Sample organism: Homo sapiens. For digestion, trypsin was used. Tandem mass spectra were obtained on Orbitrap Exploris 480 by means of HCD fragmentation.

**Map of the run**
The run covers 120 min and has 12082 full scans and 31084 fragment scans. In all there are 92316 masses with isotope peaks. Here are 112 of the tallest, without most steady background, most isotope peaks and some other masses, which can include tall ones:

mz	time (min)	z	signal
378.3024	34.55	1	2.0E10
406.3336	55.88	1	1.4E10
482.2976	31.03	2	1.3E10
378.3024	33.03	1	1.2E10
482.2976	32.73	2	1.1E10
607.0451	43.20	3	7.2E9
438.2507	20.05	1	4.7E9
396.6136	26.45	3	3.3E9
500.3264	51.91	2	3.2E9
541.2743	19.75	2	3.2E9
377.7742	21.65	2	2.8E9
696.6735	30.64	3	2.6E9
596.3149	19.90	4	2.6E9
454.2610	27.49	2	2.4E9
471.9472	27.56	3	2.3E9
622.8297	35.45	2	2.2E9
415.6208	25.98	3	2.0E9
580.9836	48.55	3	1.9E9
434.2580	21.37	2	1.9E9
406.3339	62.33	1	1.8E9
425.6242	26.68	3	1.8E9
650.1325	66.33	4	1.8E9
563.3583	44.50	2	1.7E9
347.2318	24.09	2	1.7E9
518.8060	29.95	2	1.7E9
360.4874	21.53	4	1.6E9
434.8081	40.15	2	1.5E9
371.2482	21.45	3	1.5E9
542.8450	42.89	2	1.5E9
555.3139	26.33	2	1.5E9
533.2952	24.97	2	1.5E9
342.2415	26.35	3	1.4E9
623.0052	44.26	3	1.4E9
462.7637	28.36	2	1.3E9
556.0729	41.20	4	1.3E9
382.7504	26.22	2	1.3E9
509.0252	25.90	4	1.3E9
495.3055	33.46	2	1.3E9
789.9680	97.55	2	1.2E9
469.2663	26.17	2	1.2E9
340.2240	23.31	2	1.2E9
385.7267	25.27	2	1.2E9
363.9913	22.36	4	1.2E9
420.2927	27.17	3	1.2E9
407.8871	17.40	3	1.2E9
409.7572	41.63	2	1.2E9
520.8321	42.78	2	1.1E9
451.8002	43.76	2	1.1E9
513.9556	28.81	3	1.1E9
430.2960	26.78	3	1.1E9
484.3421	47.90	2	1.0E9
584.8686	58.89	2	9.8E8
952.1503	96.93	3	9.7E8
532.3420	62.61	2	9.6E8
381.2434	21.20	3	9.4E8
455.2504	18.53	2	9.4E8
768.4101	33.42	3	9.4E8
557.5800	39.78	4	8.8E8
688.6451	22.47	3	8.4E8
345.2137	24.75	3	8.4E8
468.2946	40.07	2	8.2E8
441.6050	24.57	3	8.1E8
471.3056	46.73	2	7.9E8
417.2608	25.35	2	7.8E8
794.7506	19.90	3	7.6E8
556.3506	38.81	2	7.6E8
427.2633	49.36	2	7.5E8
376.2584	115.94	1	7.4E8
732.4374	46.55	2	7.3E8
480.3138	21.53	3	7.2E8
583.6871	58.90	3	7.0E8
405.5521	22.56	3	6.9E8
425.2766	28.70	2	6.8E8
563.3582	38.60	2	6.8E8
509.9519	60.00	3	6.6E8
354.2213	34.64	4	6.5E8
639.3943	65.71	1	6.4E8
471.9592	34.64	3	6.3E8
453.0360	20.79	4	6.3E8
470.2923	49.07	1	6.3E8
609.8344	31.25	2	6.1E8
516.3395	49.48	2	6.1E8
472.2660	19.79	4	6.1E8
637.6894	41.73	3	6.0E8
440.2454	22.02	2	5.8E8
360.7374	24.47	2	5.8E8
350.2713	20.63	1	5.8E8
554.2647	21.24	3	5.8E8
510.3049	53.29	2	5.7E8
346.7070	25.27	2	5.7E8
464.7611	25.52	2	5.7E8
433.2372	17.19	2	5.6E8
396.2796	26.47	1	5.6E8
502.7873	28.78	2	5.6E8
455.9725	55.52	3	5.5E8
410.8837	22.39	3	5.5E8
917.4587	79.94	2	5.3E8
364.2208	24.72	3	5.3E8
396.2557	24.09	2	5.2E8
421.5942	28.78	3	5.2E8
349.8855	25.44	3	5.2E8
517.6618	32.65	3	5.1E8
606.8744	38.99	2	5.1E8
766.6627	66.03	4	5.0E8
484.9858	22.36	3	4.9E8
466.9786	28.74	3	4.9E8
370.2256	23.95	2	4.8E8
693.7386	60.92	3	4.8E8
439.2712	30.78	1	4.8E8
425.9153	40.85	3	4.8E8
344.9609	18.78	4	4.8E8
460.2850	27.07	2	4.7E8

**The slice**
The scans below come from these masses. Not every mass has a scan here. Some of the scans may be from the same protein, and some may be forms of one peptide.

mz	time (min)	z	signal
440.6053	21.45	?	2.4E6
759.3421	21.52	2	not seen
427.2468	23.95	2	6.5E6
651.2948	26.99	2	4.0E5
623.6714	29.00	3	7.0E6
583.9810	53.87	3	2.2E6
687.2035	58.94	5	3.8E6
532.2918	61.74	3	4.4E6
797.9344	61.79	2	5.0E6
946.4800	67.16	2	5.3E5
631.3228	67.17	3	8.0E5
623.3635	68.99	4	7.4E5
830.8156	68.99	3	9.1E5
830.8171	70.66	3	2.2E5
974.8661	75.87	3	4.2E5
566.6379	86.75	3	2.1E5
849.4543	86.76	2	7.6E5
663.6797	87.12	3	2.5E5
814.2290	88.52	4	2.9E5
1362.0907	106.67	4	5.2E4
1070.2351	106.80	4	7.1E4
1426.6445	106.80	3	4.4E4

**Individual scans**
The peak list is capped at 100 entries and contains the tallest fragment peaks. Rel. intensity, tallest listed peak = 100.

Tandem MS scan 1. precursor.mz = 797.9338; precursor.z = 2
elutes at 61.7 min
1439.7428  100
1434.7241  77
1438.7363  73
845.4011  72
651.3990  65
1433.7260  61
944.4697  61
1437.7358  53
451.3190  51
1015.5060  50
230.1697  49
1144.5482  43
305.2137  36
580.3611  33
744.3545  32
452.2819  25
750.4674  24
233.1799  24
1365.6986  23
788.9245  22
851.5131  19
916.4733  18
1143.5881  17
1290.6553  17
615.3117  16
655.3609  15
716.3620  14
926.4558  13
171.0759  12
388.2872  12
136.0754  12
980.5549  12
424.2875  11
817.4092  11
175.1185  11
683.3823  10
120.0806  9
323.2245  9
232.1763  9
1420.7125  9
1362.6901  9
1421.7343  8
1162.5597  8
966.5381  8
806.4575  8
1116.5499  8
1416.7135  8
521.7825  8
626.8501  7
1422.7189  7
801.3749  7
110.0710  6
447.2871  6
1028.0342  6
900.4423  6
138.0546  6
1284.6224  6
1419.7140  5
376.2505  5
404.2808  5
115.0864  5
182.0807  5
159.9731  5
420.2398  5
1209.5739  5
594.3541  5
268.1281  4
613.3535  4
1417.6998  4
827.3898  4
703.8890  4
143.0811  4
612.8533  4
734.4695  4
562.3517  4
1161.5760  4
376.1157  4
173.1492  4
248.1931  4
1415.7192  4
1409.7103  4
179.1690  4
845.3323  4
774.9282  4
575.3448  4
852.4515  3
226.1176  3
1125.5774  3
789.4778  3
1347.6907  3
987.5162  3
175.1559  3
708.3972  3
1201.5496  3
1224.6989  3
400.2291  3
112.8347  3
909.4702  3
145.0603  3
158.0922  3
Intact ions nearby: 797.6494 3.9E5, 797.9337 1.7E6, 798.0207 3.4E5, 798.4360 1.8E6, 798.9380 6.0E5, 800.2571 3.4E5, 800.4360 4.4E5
Candidate sequences:
1. (+304.21)-FM(+31.99)ETVAEK(+304.21) - 0.90
Fragment assignments:
120.0806: imm F
305.2137: intact tag
424.2875: a1
451.3190: y1
452.2819: b1
562.3517: y2-H2O
580.3611: y2
615.3117: b2
651.3990: y3
716.3620: a3
744.3545: b3
750.4674: y4
788.9245: precursor-H2O^2
817.4092: a4
827.3898: b4-H2O
845.4011: b4
851.5131: y5
916.4733: a5
926.4558: b5-H2O
944.4697: b5
980.5549: y6
987.5162: a6
1015.5060: b6
1116.5499: a7
1125.5774: y7-H2O
1143.5881: y7
1144.5482: b7

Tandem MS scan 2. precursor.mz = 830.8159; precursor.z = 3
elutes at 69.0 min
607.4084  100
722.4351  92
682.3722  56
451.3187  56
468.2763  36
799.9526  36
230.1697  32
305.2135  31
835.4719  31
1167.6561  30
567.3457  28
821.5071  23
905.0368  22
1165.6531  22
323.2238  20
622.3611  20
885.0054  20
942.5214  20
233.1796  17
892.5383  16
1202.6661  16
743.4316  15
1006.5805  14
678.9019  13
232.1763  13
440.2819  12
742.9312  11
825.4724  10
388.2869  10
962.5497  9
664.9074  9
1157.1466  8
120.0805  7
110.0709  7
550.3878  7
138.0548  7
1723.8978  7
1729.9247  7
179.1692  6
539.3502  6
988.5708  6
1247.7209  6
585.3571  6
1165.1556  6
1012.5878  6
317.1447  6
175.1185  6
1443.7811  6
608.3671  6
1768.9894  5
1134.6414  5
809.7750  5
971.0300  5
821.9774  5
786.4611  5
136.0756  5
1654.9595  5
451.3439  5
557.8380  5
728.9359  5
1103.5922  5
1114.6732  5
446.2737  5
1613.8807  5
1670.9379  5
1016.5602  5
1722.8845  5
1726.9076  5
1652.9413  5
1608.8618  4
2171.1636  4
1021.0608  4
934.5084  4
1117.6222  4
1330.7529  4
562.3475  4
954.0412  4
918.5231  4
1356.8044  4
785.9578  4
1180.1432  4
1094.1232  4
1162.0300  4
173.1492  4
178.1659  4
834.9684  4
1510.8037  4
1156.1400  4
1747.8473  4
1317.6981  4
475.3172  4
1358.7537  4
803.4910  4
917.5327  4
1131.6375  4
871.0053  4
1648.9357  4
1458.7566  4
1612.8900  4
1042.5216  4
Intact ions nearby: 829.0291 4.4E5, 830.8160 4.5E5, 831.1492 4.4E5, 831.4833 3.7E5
Candidate sequences:
1. (+304.21)-YVN(+0.98)K(+304.21)EIQNAVN(+0.98)GVK(+304.21) - 0.99
Fragment assignments:
136.0756: imm Y
305.2135: intact tag
440.2819: a1
451.3187: y1
468.2763: b1
539.3502: a2
550.3878: y2
557.8380: b4^2
562.3475: int. K(+304.21)E
567.3457: b2
607.4084: y3
622.3611: b5^2
678.9019: b6^2
682.3722: b3
722.4351: y4
742.9312: b7^2
743.4316: b7^2 iso1
799.9526: b8^2
803.4910: int. K(+304.21)EIQ
821.5071: y5
835.4719: b9^2
885.0054: b10^2
892.5383: y6
905.0368: y11^2
942.5214: b11^2
954.0412: y12-NH3^2
962.5497: y12^2
971.0300: b12^2
1006.5805: y7
1114.6732: b4
1117.6222: y8-NH3
1134.6414: y8
1247.7209: y9
1356.8044: b6
1358.7537: y10-H2O
1768.9894: b10

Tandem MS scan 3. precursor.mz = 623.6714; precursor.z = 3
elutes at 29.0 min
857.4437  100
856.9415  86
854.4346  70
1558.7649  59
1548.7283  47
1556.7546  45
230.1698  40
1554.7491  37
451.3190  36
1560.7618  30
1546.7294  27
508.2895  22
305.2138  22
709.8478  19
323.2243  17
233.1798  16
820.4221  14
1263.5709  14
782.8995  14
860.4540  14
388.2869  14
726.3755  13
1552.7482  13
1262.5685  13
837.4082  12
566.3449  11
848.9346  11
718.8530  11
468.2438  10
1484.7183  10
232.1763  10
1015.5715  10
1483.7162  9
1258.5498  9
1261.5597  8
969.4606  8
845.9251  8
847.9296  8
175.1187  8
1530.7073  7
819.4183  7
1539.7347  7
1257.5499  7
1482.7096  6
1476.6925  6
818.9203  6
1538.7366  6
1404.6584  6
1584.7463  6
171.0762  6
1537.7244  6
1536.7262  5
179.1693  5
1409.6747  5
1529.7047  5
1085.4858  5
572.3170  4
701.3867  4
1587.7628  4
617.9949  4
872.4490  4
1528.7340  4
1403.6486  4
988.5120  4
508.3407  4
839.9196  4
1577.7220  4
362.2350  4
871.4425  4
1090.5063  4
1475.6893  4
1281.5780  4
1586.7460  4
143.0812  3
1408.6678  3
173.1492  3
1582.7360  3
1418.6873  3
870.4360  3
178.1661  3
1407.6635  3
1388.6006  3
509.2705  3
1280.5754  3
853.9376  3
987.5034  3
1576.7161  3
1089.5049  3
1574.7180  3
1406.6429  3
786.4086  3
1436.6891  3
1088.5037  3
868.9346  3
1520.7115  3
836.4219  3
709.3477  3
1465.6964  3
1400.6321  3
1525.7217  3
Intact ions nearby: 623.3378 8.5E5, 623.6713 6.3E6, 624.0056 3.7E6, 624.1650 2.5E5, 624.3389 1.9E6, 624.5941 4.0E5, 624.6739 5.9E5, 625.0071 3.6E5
Candidate sequences:
1. (+304.21)-M(+31.99)K(+304.21)DQC(+57.02)DK(+304.21) - 0.90
Fragment assignments:
305.2138: intact tag
451.3190: y1
468.2438: b1
508.2895: b3^2
566.3449: y2
572.3170: b4^2
617.9949: precursor-NH3^3
701.3867: y6^2
709.3477: y3-NH3
709.8478: b6^2
726.3755: y3
836.4219: y4-H2O
837.4082: y4-NH3
854.4346: y4
969.4606: y5
1015.5715: b3
1418.6873: b6

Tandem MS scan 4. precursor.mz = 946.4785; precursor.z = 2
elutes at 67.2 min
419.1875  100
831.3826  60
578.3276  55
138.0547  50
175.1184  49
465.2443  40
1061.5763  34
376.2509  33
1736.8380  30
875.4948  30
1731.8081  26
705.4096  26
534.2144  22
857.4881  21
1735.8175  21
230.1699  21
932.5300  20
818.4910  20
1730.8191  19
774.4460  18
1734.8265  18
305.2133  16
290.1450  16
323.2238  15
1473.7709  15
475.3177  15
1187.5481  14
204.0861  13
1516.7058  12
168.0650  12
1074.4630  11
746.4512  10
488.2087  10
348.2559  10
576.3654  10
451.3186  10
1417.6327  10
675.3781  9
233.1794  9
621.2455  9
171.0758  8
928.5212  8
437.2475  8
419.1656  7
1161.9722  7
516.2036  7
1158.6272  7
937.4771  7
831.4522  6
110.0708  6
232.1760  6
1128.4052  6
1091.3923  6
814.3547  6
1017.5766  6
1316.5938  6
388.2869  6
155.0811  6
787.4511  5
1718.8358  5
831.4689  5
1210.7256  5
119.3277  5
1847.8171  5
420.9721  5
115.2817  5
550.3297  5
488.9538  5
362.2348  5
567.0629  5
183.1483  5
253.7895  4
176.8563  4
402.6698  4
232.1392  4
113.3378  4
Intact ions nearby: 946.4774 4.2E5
Candidate sequences:
1. (+304.21)-AVTELNEPLSN(+0.98)EDR - 0.99
Fragment assignments:
175.1184: y1
290.1450: y2
305.2133: intact tag
348.2559: a1
376.2509: b1
419.1875: y3
475.3177: b2
516.2036: y4-H2O
534.2144: y4
576.3654: b3
621.2455: y5
705.4096: b4
814.3547: y7-NH3
818.4910: b5
831.3826: y7
932.5300: b6
937.4771: precursor-H2O^2
1061.5763: b7
1074.4630: y9
1158.6272: b8
1187.5481: y10
1316.5938: y11
1417.6327: y12
1473.7709: b11
1516.7058: y13

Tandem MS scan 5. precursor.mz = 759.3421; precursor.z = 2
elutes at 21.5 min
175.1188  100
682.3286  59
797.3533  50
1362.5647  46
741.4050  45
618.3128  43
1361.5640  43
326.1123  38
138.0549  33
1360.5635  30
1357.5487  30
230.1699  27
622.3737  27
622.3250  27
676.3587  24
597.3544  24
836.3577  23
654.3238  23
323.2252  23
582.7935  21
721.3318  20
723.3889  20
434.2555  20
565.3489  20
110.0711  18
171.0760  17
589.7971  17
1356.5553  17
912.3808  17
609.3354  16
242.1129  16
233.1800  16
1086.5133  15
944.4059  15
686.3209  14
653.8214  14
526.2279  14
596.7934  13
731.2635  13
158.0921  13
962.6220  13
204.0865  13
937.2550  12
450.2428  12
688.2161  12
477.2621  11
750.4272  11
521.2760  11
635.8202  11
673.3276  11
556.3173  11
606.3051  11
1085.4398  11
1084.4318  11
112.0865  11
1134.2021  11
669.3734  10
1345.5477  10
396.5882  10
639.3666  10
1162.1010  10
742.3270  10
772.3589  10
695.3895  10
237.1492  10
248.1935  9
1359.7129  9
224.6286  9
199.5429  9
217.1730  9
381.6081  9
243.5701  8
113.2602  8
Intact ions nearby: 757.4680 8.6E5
Candidate sequences:
1. (+304.21)-EGDDDRTVC(+47.98)R - 0.90
Fragment assignments:
112.0865: imm R-NH3
158.0921: y1-NH3
175.1188: y1
326.1123: y2
434.2555: b1
526.2279: y4
596.7934: b8^2
606.3051: b3
682.3286: y5
721.3318: b4
797.3533: y6
836.3577: b5
912.3808: y7
1084.4318: y9
1085.4398: y9 iso1

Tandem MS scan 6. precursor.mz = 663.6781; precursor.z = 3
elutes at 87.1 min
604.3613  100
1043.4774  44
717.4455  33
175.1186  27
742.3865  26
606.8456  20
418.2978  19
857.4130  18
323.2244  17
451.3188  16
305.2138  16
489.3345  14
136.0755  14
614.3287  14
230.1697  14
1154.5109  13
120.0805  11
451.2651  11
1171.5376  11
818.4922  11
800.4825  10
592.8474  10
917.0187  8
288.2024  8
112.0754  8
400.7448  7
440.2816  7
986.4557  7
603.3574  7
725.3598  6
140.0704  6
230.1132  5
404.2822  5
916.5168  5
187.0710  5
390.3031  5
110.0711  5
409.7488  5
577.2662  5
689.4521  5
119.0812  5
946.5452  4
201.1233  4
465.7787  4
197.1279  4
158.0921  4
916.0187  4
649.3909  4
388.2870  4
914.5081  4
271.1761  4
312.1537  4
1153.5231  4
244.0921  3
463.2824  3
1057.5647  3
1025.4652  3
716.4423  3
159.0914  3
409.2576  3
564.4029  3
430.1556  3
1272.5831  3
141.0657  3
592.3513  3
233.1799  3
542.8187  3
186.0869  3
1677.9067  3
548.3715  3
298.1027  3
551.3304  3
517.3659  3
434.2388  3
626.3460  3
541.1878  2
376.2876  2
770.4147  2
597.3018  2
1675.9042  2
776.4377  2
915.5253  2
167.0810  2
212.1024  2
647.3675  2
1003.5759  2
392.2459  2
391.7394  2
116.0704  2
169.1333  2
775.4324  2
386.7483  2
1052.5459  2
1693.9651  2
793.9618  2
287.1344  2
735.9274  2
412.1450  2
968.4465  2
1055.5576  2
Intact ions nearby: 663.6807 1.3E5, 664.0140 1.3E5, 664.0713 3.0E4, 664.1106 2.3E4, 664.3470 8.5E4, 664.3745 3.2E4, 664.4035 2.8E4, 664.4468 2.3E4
Candidate sequences:
1. (+304.21)-LAN(+0.98)LTQGEDQYYLR - 0.99
Fragment assignments:
136.0755: imm Y
158.0921: y1-NH3
175.1186: y1
186.0869: int. QG
187.0710: int. AN(+0.98)
212.1024: int. TQ-H2O
230.1132: int. TQ
244.0921: int. DQ
271.1761: y2-NH3
287.1344: int. TQG
288.2024: y2
305.2138: intact tag
390.3031: a1
418.2978: b1
430.1556: int. QGED
434.2388: y3-NH3
451.2651: y3
489.3345: b2
577.2662: y9-H2O^2
597.3018: y4-NH3
604.3613: b3
614.3287: y4
689.4521: a4
717.4455: b4
725.3598: y5-NH3
742.3865: y5
800.4825: b5-H2O
818.4922: b5
857.4130: y6
946.5452: b6
968.4465: y7-H2O
986.4557: y7
1003.5759: b7
1025.4652: y8-H2O
1043.4774: y8
1153.5231: y9-H2O
1154.5109: y9-NH3
1171.5376: y9
1272.5831: y10

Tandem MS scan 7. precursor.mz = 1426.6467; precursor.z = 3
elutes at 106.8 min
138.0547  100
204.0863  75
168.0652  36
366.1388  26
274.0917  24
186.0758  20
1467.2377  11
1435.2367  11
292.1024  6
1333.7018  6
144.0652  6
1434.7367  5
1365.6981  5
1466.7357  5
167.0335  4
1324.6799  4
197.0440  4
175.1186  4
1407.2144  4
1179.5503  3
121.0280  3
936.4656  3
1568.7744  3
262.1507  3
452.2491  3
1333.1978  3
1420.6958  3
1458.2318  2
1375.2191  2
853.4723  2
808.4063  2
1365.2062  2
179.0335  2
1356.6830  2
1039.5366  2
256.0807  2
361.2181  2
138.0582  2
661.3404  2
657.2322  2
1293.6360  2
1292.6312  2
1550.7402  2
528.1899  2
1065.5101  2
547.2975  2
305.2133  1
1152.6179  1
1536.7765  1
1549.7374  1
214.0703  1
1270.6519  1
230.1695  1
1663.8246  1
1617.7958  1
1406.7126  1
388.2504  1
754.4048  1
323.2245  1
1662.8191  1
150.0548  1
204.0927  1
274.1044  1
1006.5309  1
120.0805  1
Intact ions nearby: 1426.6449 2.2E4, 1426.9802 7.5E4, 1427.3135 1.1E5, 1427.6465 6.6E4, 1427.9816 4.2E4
Candidate sequences:
1. (+304.21)-M(+15.99)LN(+1548.54)TSSLLEQLNEQFNWVSR - 0.90
Fragment assignments:
120.0805: imm F
138.0547: ox HexNAc fragment
144.0652: ox HexNAc fragment
168.0652: ox HexNAc-2H2O
175.1186: y1
186.0758: ox HexNAc-H2O
204.0863: ox HexNAc
262.1507: y2
274.0917: ox NeuAc-H2O
292.1024: ox NeuAc
305.2133: intact tag
361.2181: y3
366.1388: ox HexHexNAc
452.2491: b1
528.1899: ox Hex2HexNAc
547.2975: y4
657.2322: ox HexHexNAcNeuAc
661.3404: y5
808.4063: y6
936.4656: y7
1065.5101: y8
1179.5503: y9
1292.6312: y10
1293.6360: y10 iso1
1365.2062: Y0^2
1365.6981: Y0^2 iso1
1420.6958: y11
1466.7357: Y1^2
1467.2377: Y1^2 iso1
1549.7374: y12
1550.7402: y12 iso1
1662.8191: y13
1663.8246: y13 iso1

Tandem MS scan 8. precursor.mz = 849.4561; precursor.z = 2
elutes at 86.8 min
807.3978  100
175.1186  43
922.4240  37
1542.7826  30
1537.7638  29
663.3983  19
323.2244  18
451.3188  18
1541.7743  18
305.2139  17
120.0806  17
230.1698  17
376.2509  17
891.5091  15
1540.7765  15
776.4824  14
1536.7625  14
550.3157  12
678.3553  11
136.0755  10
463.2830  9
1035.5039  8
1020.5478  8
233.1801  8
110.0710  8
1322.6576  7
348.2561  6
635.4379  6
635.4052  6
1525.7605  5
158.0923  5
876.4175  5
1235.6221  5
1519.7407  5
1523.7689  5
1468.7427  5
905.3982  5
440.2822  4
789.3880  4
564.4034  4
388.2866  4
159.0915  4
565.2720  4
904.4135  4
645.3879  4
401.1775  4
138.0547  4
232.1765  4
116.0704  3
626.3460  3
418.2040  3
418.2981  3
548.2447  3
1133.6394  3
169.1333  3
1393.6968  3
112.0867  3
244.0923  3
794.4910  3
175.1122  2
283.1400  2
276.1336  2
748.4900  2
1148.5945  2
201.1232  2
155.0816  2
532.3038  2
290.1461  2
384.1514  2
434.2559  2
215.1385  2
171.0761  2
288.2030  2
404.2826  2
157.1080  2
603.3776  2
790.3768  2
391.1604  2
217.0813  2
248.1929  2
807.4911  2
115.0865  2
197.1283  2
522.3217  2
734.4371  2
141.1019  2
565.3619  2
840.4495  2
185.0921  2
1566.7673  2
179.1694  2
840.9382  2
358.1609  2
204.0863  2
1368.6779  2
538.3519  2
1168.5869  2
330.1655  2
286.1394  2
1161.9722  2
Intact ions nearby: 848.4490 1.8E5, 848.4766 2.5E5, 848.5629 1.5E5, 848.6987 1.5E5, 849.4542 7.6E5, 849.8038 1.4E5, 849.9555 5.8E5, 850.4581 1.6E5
Candidate sequences:
1. (+304.21)-ASSIIDELFQDR - 0.99
Fragment assignments:
112.0867: imm R-NH3
120.0806: imm F
157.1080: y1-H2O
158.0923: y1-NH3
175.1186: y1
201.1232: int. SI
244.0923: int. QD
276.1336: int. FQ
290.1461: y2
305.2139: intact tag
348.2561: a1
358.1609: int. IDE
376.2509: b1
391.1604: int. FQD
401.1775: y3-NH3
418.2040: y3
463.2830: b2
522.3217: a3
532.3038: b3-H2O
548.2447: y4-NH3
550.3157: b3
565.2720: y4
635.4052: a4
645.3879: b4-H2O
663.3983: b4
678.3553: y5
748.4900: a5
776.4824: b5
789.3880: y6-H2O
790.3768: y6-NH3
807.3978: y6
840.4495: precursor-H2O^2
840.9382: precursor-NH3^2
891.5091: b6
904.4135: y7-H2O
905.3982: y7-NH3
922.4240: y7
1020.5478: b7
1035.5039: y8
1133.6394: b8
1148.5945: y9
1235.6221: y10
1322.6576: y11

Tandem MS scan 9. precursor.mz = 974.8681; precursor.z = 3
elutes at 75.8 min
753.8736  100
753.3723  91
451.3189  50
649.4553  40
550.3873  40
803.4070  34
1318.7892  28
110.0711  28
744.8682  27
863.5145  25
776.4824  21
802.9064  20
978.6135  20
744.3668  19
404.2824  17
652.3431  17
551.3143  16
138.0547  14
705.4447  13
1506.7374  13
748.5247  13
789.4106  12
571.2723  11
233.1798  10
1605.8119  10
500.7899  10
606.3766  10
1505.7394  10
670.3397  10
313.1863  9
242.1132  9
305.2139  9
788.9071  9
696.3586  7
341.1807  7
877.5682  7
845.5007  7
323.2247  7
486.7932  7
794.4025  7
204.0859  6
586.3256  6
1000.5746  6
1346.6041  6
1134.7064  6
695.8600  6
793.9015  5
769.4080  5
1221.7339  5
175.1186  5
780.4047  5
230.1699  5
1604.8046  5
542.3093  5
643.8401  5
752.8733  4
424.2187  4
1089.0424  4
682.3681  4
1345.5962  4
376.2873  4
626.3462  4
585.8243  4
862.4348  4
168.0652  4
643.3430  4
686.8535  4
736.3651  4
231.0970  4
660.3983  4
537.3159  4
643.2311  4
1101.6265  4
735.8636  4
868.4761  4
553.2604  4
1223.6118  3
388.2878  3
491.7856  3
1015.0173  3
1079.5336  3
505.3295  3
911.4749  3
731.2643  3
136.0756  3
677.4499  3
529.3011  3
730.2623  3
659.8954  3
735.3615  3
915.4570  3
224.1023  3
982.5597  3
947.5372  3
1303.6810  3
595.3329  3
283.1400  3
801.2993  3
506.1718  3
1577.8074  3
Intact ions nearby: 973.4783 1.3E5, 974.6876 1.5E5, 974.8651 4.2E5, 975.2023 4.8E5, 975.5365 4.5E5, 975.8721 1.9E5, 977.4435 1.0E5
Candidate sequences:
1. (+304.21)-VTTVASHTSDSDVPSGVTEVVVK(+304.21) - 0.99
Fragment assignments:
110.0711: imm H
224.1023: int. PSG-H2O
231.0970: int. TE
242.1132: int. PSG
305.2139: intact tag
341.1807: int. VPSG
376.2873: a1
404.2824: b1
451.3189: y1
491.7856: b7-H2O^2
500.7899: b7^2
505.3295: b2
542.3093: b8-H2O^2
550.3873: y2
551.3143: b8^2
571.2723: int. PSGVTE
585.8243: b9-H2O^2
606.3766: b3
643.3430: b10-H2O^2
643.8401: b10-H2O^2 iso1
649.4553: y3
652.3431: b10^2
659.8954: y10^2
660.3983: y10^2 iso1
677.4499: a4
686.8535: b11-H2O^2
695.8600: b11^2
696.3586: b11^2 iso1
705.4447: b4
744.3668: b12-H2O^2
744.8682: b12-H2O^2 iso1
748.5247: y4
753.3723: b12^2
753.8736: b12^2 iso1
776.4824: b5
793.9015: b13-H2O^2
794.4025: b13-H2O^2 iso1
802.9064: b13^2
803.4070: b13^2 iso1
845.5007: b6-H2O
863.5145: b6
877.5682: y5
978.6135: y6
982.5597: b7-H2O
1000.5746: b7
1101.6265: b8
1134.7064: y8
1221.7339: y9
1303.6810: b10
1318.7892: y10
1505.7394: b12
1506.7374: b12 iso1
1604.8046: b13

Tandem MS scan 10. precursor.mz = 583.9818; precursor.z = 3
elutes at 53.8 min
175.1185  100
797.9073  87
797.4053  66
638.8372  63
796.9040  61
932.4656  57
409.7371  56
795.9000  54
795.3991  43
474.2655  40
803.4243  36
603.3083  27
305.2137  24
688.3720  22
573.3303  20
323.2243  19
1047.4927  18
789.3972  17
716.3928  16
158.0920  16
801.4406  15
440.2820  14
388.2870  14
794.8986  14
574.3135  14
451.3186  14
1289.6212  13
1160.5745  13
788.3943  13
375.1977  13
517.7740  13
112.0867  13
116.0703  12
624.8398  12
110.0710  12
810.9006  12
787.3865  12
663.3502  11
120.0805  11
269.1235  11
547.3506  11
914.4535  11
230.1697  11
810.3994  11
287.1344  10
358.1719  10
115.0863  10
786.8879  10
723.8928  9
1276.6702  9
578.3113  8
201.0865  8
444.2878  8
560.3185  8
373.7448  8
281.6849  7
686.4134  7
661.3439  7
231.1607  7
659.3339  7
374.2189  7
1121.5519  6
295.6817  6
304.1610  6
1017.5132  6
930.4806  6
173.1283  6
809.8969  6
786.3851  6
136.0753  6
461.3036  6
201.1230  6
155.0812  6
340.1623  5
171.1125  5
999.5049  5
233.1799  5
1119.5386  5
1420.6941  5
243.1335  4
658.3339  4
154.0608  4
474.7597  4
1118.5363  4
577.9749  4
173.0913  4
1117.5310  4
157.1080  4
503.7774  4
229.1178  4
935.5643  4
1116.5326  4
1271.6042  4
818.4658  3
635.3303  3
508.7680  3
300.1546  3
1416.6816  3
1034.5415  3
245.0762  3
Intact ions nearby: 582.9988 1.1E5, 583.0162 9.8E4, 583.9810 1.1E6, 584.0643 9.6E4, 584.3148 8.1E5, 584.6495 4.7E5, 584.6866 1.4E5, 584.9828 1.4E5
Candidate sequences:
1. (+304.21)-RELDESLQ(+0.98)VAER - 0.99
Fragment assignments:
112.0867: imm R-NH3
157.1080: y1-H2O
158.0920: y1-NH3
171.1125: int. VA
173.0913: int. AE-CO
173.1283: int. SL-CO
175.1185: y1
201.0865: int. AE
201.1230: int. SL
229.1178: int. LD
231.1607: b1^2
243.1335: int. EL
245.0762: int. DE
287.1344: y2-NH3
295.6817: b2^2
300.1546: int. Q(+0.98)VA
304.1610: y2
305.2137: intact tag
358.1719: y3-NH3
375.1977: y3
409.7371: b4^2
474.2655: y4
508.7680: b6-H2O^2
517.7740: b6^2
573.3303: b2-NH3
574.3135: b7^2
577.9749: precursor-H2O^3
603.3083: y5
638.8372: b8^2
686.4134: b3-NH3
688.3720: b9^2
716.3928: y6
723.8928: b10^2
801.4406: b4-NH3
803.4243: y7
818.4658: b4
914.4535: y8-H2O
930.4806: b5-NH3
932.4656: y8
1017.5132: b6-NH3
1034.5415: b6
1047.4927: y9
1160.5745: y10
1271.6042: y11-H2O
1276.6702: b8
1289.6212: y11

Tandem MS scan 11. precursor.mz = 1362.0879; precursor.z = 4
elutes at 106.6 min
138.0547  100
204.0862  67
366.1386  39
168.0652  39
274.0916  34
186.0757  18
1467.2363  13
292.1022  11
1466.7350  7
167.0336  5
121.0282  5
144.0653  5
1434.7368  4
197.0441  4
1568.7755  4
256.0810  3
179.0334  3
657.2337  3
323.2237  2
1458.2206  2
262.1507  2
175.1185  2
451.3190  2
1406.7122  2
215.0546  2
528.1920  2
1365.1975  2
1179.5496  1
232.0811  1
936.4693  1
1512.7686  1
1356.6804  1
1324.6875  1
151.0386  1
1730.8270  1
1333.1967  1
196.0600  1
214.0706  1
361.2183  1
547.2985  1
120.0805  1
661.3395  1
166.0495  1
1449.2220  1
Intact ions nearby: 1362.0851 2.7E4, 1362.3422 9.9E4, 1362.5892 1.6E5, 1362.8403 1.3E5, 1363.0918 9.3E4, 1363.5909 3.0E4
Candidate sequences:
1. (+304.21)-M(+15.99)LNTSSLLEQLNEQFNWVSR plus an N-glycan near 2716 Da; its composition is open - 0.90
Fragment assignments:
120.0805: imm F
138.0547: ox HexNAc fragment
144.0653: ox HexNAc fragment
168.0652: ox HexNAc-2H2O
175.1185: y1
186.0757: ox HexNAc-H2O
204.0862: ox HexNAc
262.1507: y2
274.0916: ox NeuAc-H2O
292.1022: ox NeuAc
361.2183: y3
366.1386: ox HexHexNAc
528.1920: ox Hex2HexNAc
547.2985: y4
657.2337: ox HexHexNAcNeuAc
661.3395: y5
936.4693: y7
1179.5496: y9
1365.1975: Y0^2
1466.7350: Y1^2
1467.2363: Y1^2 iso1

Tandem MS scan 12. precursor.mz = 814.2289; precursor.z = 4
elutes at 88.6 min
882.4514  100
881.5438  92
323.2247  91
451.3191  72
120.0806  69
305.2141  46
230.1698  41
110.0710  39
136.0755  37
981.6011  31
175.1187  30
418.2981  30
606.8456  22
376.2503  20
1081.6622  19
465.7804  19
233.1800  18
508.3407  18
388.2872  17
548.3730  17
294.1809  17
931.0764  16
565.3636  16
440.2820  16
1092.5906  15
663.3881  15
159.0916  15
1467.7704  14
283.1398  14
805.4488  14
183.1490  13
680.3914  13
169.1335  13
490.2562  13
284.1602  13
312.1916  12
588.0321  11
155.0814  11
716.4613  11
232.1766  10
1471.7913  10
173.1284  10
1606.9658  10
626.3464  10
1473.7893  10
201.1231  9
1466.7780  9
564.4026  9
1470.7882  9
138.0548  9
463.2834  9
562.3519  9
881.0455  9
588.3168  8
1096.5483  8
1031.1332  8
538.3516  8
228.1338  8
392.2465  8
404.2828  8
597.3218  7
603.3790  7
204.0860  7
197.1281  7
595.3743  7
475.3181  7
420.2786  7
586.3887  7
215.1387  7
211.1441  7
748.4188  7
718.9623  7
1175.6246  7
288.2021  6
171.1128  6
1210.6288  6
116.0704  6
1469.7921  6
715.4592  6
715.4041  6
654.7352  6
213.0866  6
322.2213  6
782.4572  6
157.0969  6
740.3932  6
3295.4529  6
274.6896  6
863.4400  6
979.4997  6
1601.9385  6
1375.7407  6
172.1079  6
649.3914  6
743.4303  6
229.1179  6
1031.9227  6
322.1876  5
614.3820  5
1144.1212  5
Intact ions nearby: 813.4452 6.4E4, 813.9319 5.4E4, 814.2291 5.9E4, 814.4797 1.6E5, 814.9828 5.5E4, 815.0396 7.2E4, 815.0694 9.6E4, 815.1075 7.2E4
Candidate sequences:
1. (+304.21)-LFDSDPITVTVPVEVSRK(+304.21)NPK(+304.21) - 0.99
Fragment assignments:
120.0806: imm F
274.6896: y2^2
294.1809: int. PIT-H2O
305.2141: intact tag
312.1916: int. PIT
418.2981: b1
451.3191: y1
548.3730: y2
565.3636: b2
588.0321: y10^3
654.7352: y12^3
680.3914: b3
718.9623: y7^2
881.5438: y10^2
882.4514: b5
931.0764: y11^2
979.4997: b6
981.6011: y12^2
1031.1332: y13^2
1081.6622: y14^2
1092.5906: b7
1175.6246: b8-H2O
1375.7407: b10-H2O

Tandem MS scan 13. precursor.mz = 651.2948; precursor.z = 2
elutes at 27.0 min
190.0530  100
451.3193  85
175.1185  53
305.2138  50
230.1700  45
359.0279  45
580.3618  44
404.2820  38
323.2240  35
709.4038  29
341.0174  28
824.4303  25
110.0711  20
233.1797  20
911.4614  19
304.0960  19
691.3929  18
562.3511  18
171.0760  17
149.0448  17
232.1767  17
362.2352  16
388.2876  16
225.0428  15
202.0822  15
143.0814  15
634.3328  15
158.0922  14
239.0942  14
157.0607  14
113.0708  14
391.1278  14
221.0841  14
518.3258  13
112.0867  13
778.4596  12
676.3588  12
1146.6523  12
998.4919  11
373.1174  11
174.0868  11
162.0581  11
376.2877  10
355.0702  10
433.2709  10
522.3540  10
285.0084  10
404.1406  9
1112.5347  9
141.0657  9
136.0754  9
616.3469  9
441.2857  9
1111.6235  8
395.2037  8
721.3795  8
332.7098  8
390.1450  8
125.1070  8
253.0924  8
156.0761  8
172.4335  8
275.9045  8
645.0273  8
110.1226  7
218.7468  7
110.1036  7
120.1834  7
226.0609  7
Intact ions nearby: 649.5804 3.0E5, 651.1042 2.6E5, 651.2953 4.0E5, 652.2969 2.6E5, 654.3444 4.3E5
Candidate sequences:
1. (+42.01)-M(+15.99)NSSDEEK(+304.21) - 0.99
Fragment assignments:
162.0581: a1
190.0530: b1
304.0960: b2
305.2138: intact tag
373.1174: b3-H2O
391.1278: b3
404.1406: int. NSSD
451.3193: y1
562.3511: y2-H2O
580.3618: y2
691.3929: y3-H2O
709.4038: y3
824.4303: y4
911.4614: y5
998.4919: y6
1112.5347: y7

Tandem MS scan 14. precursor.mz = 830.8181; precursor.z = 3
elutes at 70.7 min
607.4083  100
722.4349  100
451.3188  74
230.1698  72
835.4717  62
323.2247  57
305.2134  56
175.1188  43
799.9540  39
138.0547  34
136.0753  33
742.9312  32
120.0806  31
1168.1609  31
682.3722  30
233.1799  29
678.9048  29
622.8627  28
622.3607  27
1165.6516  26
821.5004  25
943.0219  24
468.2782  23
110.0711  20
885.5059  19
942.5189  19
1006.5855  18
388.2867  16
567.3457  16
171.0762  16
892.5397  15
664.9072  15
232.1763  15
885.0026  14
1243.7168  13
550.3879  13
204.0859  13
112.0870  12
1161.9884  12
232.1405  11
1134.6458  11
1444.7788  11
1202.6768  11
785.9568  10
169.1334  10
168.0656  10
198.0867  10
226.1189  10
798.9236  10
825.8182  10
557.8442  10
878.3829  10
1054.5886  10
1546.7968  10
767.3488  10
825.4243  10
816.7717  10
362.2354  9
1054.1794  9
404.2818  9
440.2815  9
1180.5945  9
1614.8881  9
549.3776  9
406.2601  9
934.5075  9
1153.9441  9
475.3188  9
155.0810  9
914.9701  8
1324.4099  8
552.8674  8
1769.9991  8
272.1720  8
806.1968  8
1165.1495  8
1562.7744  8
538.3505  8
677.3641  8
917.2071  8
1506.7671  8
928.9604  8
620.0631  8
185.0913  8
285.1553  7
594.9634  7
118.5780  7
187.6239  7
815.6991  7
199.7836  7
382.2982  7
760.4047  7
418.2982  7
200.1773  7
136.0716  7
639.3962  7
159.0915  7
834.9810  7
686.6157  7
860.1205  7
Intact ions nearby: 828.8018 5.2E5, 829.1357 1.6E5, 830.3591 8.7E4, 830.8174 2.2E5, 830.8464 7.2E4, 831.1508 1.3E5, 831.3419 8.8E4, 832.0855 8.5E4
The same precursor as scan 2, but 2 min later. Recurring here: scan 2's y1, y2, y3, y4, y5, y6, y7 and y8.
Candidate sequences:
1. (+304.21)-YVN(+0.98)K(+304.21)EIQNAVN(+0.98)GVK(+304.21) - 0.99
Fragment assignments:
136.0753: imm Y
285.1553: int. NAV
305.2134: intact tag
440.2815: a1
451.3188: y1
468.2782: b1
550.3879: y2
557.8442: b4^2
567.3457: b2
607.4083: y3
622.3607: b5^2
622.8627: b5^2 iso1
678.9048: b6^2
682.3722: b3
722.4349: y4
742.9312: b7^2
799.9540: b8^2
821.5004: y5
835.4717: b9^2
885.0026: b10^2
885.5059: b10^2 iso1
892.5397: y6
942.5189: b11^2
943.0219: b11^2 iso1
1006.5855: y7
1134.6458: y8
1243.7168: b5

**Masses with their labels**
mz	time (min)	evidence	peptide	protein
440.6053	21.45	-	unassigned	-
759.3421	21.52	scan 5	(+304.21)-EGDDDRTVC(+47.98)R	CLU
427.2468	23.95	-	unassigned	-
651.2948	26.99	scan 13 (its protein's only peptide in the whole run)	(+42.01)-M(+15.99)NSSDEEK(+304.21)	SHTN1 (rests on one peptide)
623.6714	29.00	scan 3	(+304.21)-M(+31.99)K(+304.21)DQC(+57.02)DK(+304.21)	CLU
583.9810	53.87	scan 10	(+304.21)-RELDESLQ(+0.98)VAER	CLU
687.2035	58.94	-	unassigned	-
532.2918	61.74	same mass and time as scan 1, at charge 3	(+304.21)-FM(+31.99)ETVAEK(+304.21)	CLU
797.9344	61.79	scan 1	(+304.21)-FM(+31.99)ETVAEK(+304.21)	CLU
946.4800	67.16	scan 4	(+304.21)-AVTELNEPLSN(+0.98)EDR	YWHAH
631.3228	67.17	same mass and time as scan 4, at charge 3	(+304.21)-AVTELNEPLSN(+0.98)EDR	YWHAH
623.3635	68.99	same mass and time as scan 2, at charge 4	(+304.21)-YVN(+0.98)K(+304.21)EIQNAVN(+0.98)GVK(+304.21)	CLU
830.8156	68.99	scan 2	(+304.21)-YVN(+0.98)K(+304.21)EIQNAVN(+0.98)GVK(+304.21)	CLU
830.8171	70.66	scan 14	(+304.21)-YVN(+0.98)K(+304.21)EIQNAVN(+0.98)GVK(+304.21)	CLU
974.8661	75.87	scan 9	(+304.21)-VTTVASHTSDSDVPSGVTEVVVK(+304.21)	CLU
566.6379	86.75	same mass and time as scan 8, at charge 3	(+304.21)-ASSIIDELFQDR	CLU
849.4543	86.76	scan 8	(+304.21)-ASSIIDELFQDR	CLU
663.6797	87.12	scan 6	(+304.21)-LAN(+0.98)LTQGEDQYYLR	CLU
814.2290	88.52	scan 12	(+304.21)-LFDSDPITVTVPVEVSRK(+304.21)NPK(+304.21)	CLU
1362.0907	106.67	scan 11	(+304.21)-M(+15.99)LNTSSLLEQLNEQFNWVSR with an N-glycan of about 2716 Da, composition not settled	CLU
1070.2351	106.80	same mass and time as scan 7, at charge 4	(+304.21)-M(+15.99)LN(+1548.54)TSSLLEQLNEQFNWVSR	CLU
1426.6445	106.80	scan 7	(+304.21)-M(+15.99)LN(+1548.54)TSSLLEQLNEQFNWVSR	CLU

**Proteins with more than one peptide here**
- Scans 1, 2, 3, 5, 6, 7, 8, 9, 10, 11, 12 and 14: 10 peptides of Clusterin (CLU, P10909). These scans cover residues 41-54, 183-194, 277-286, 298-304, 325-336 and 352-437 of its 449 residues.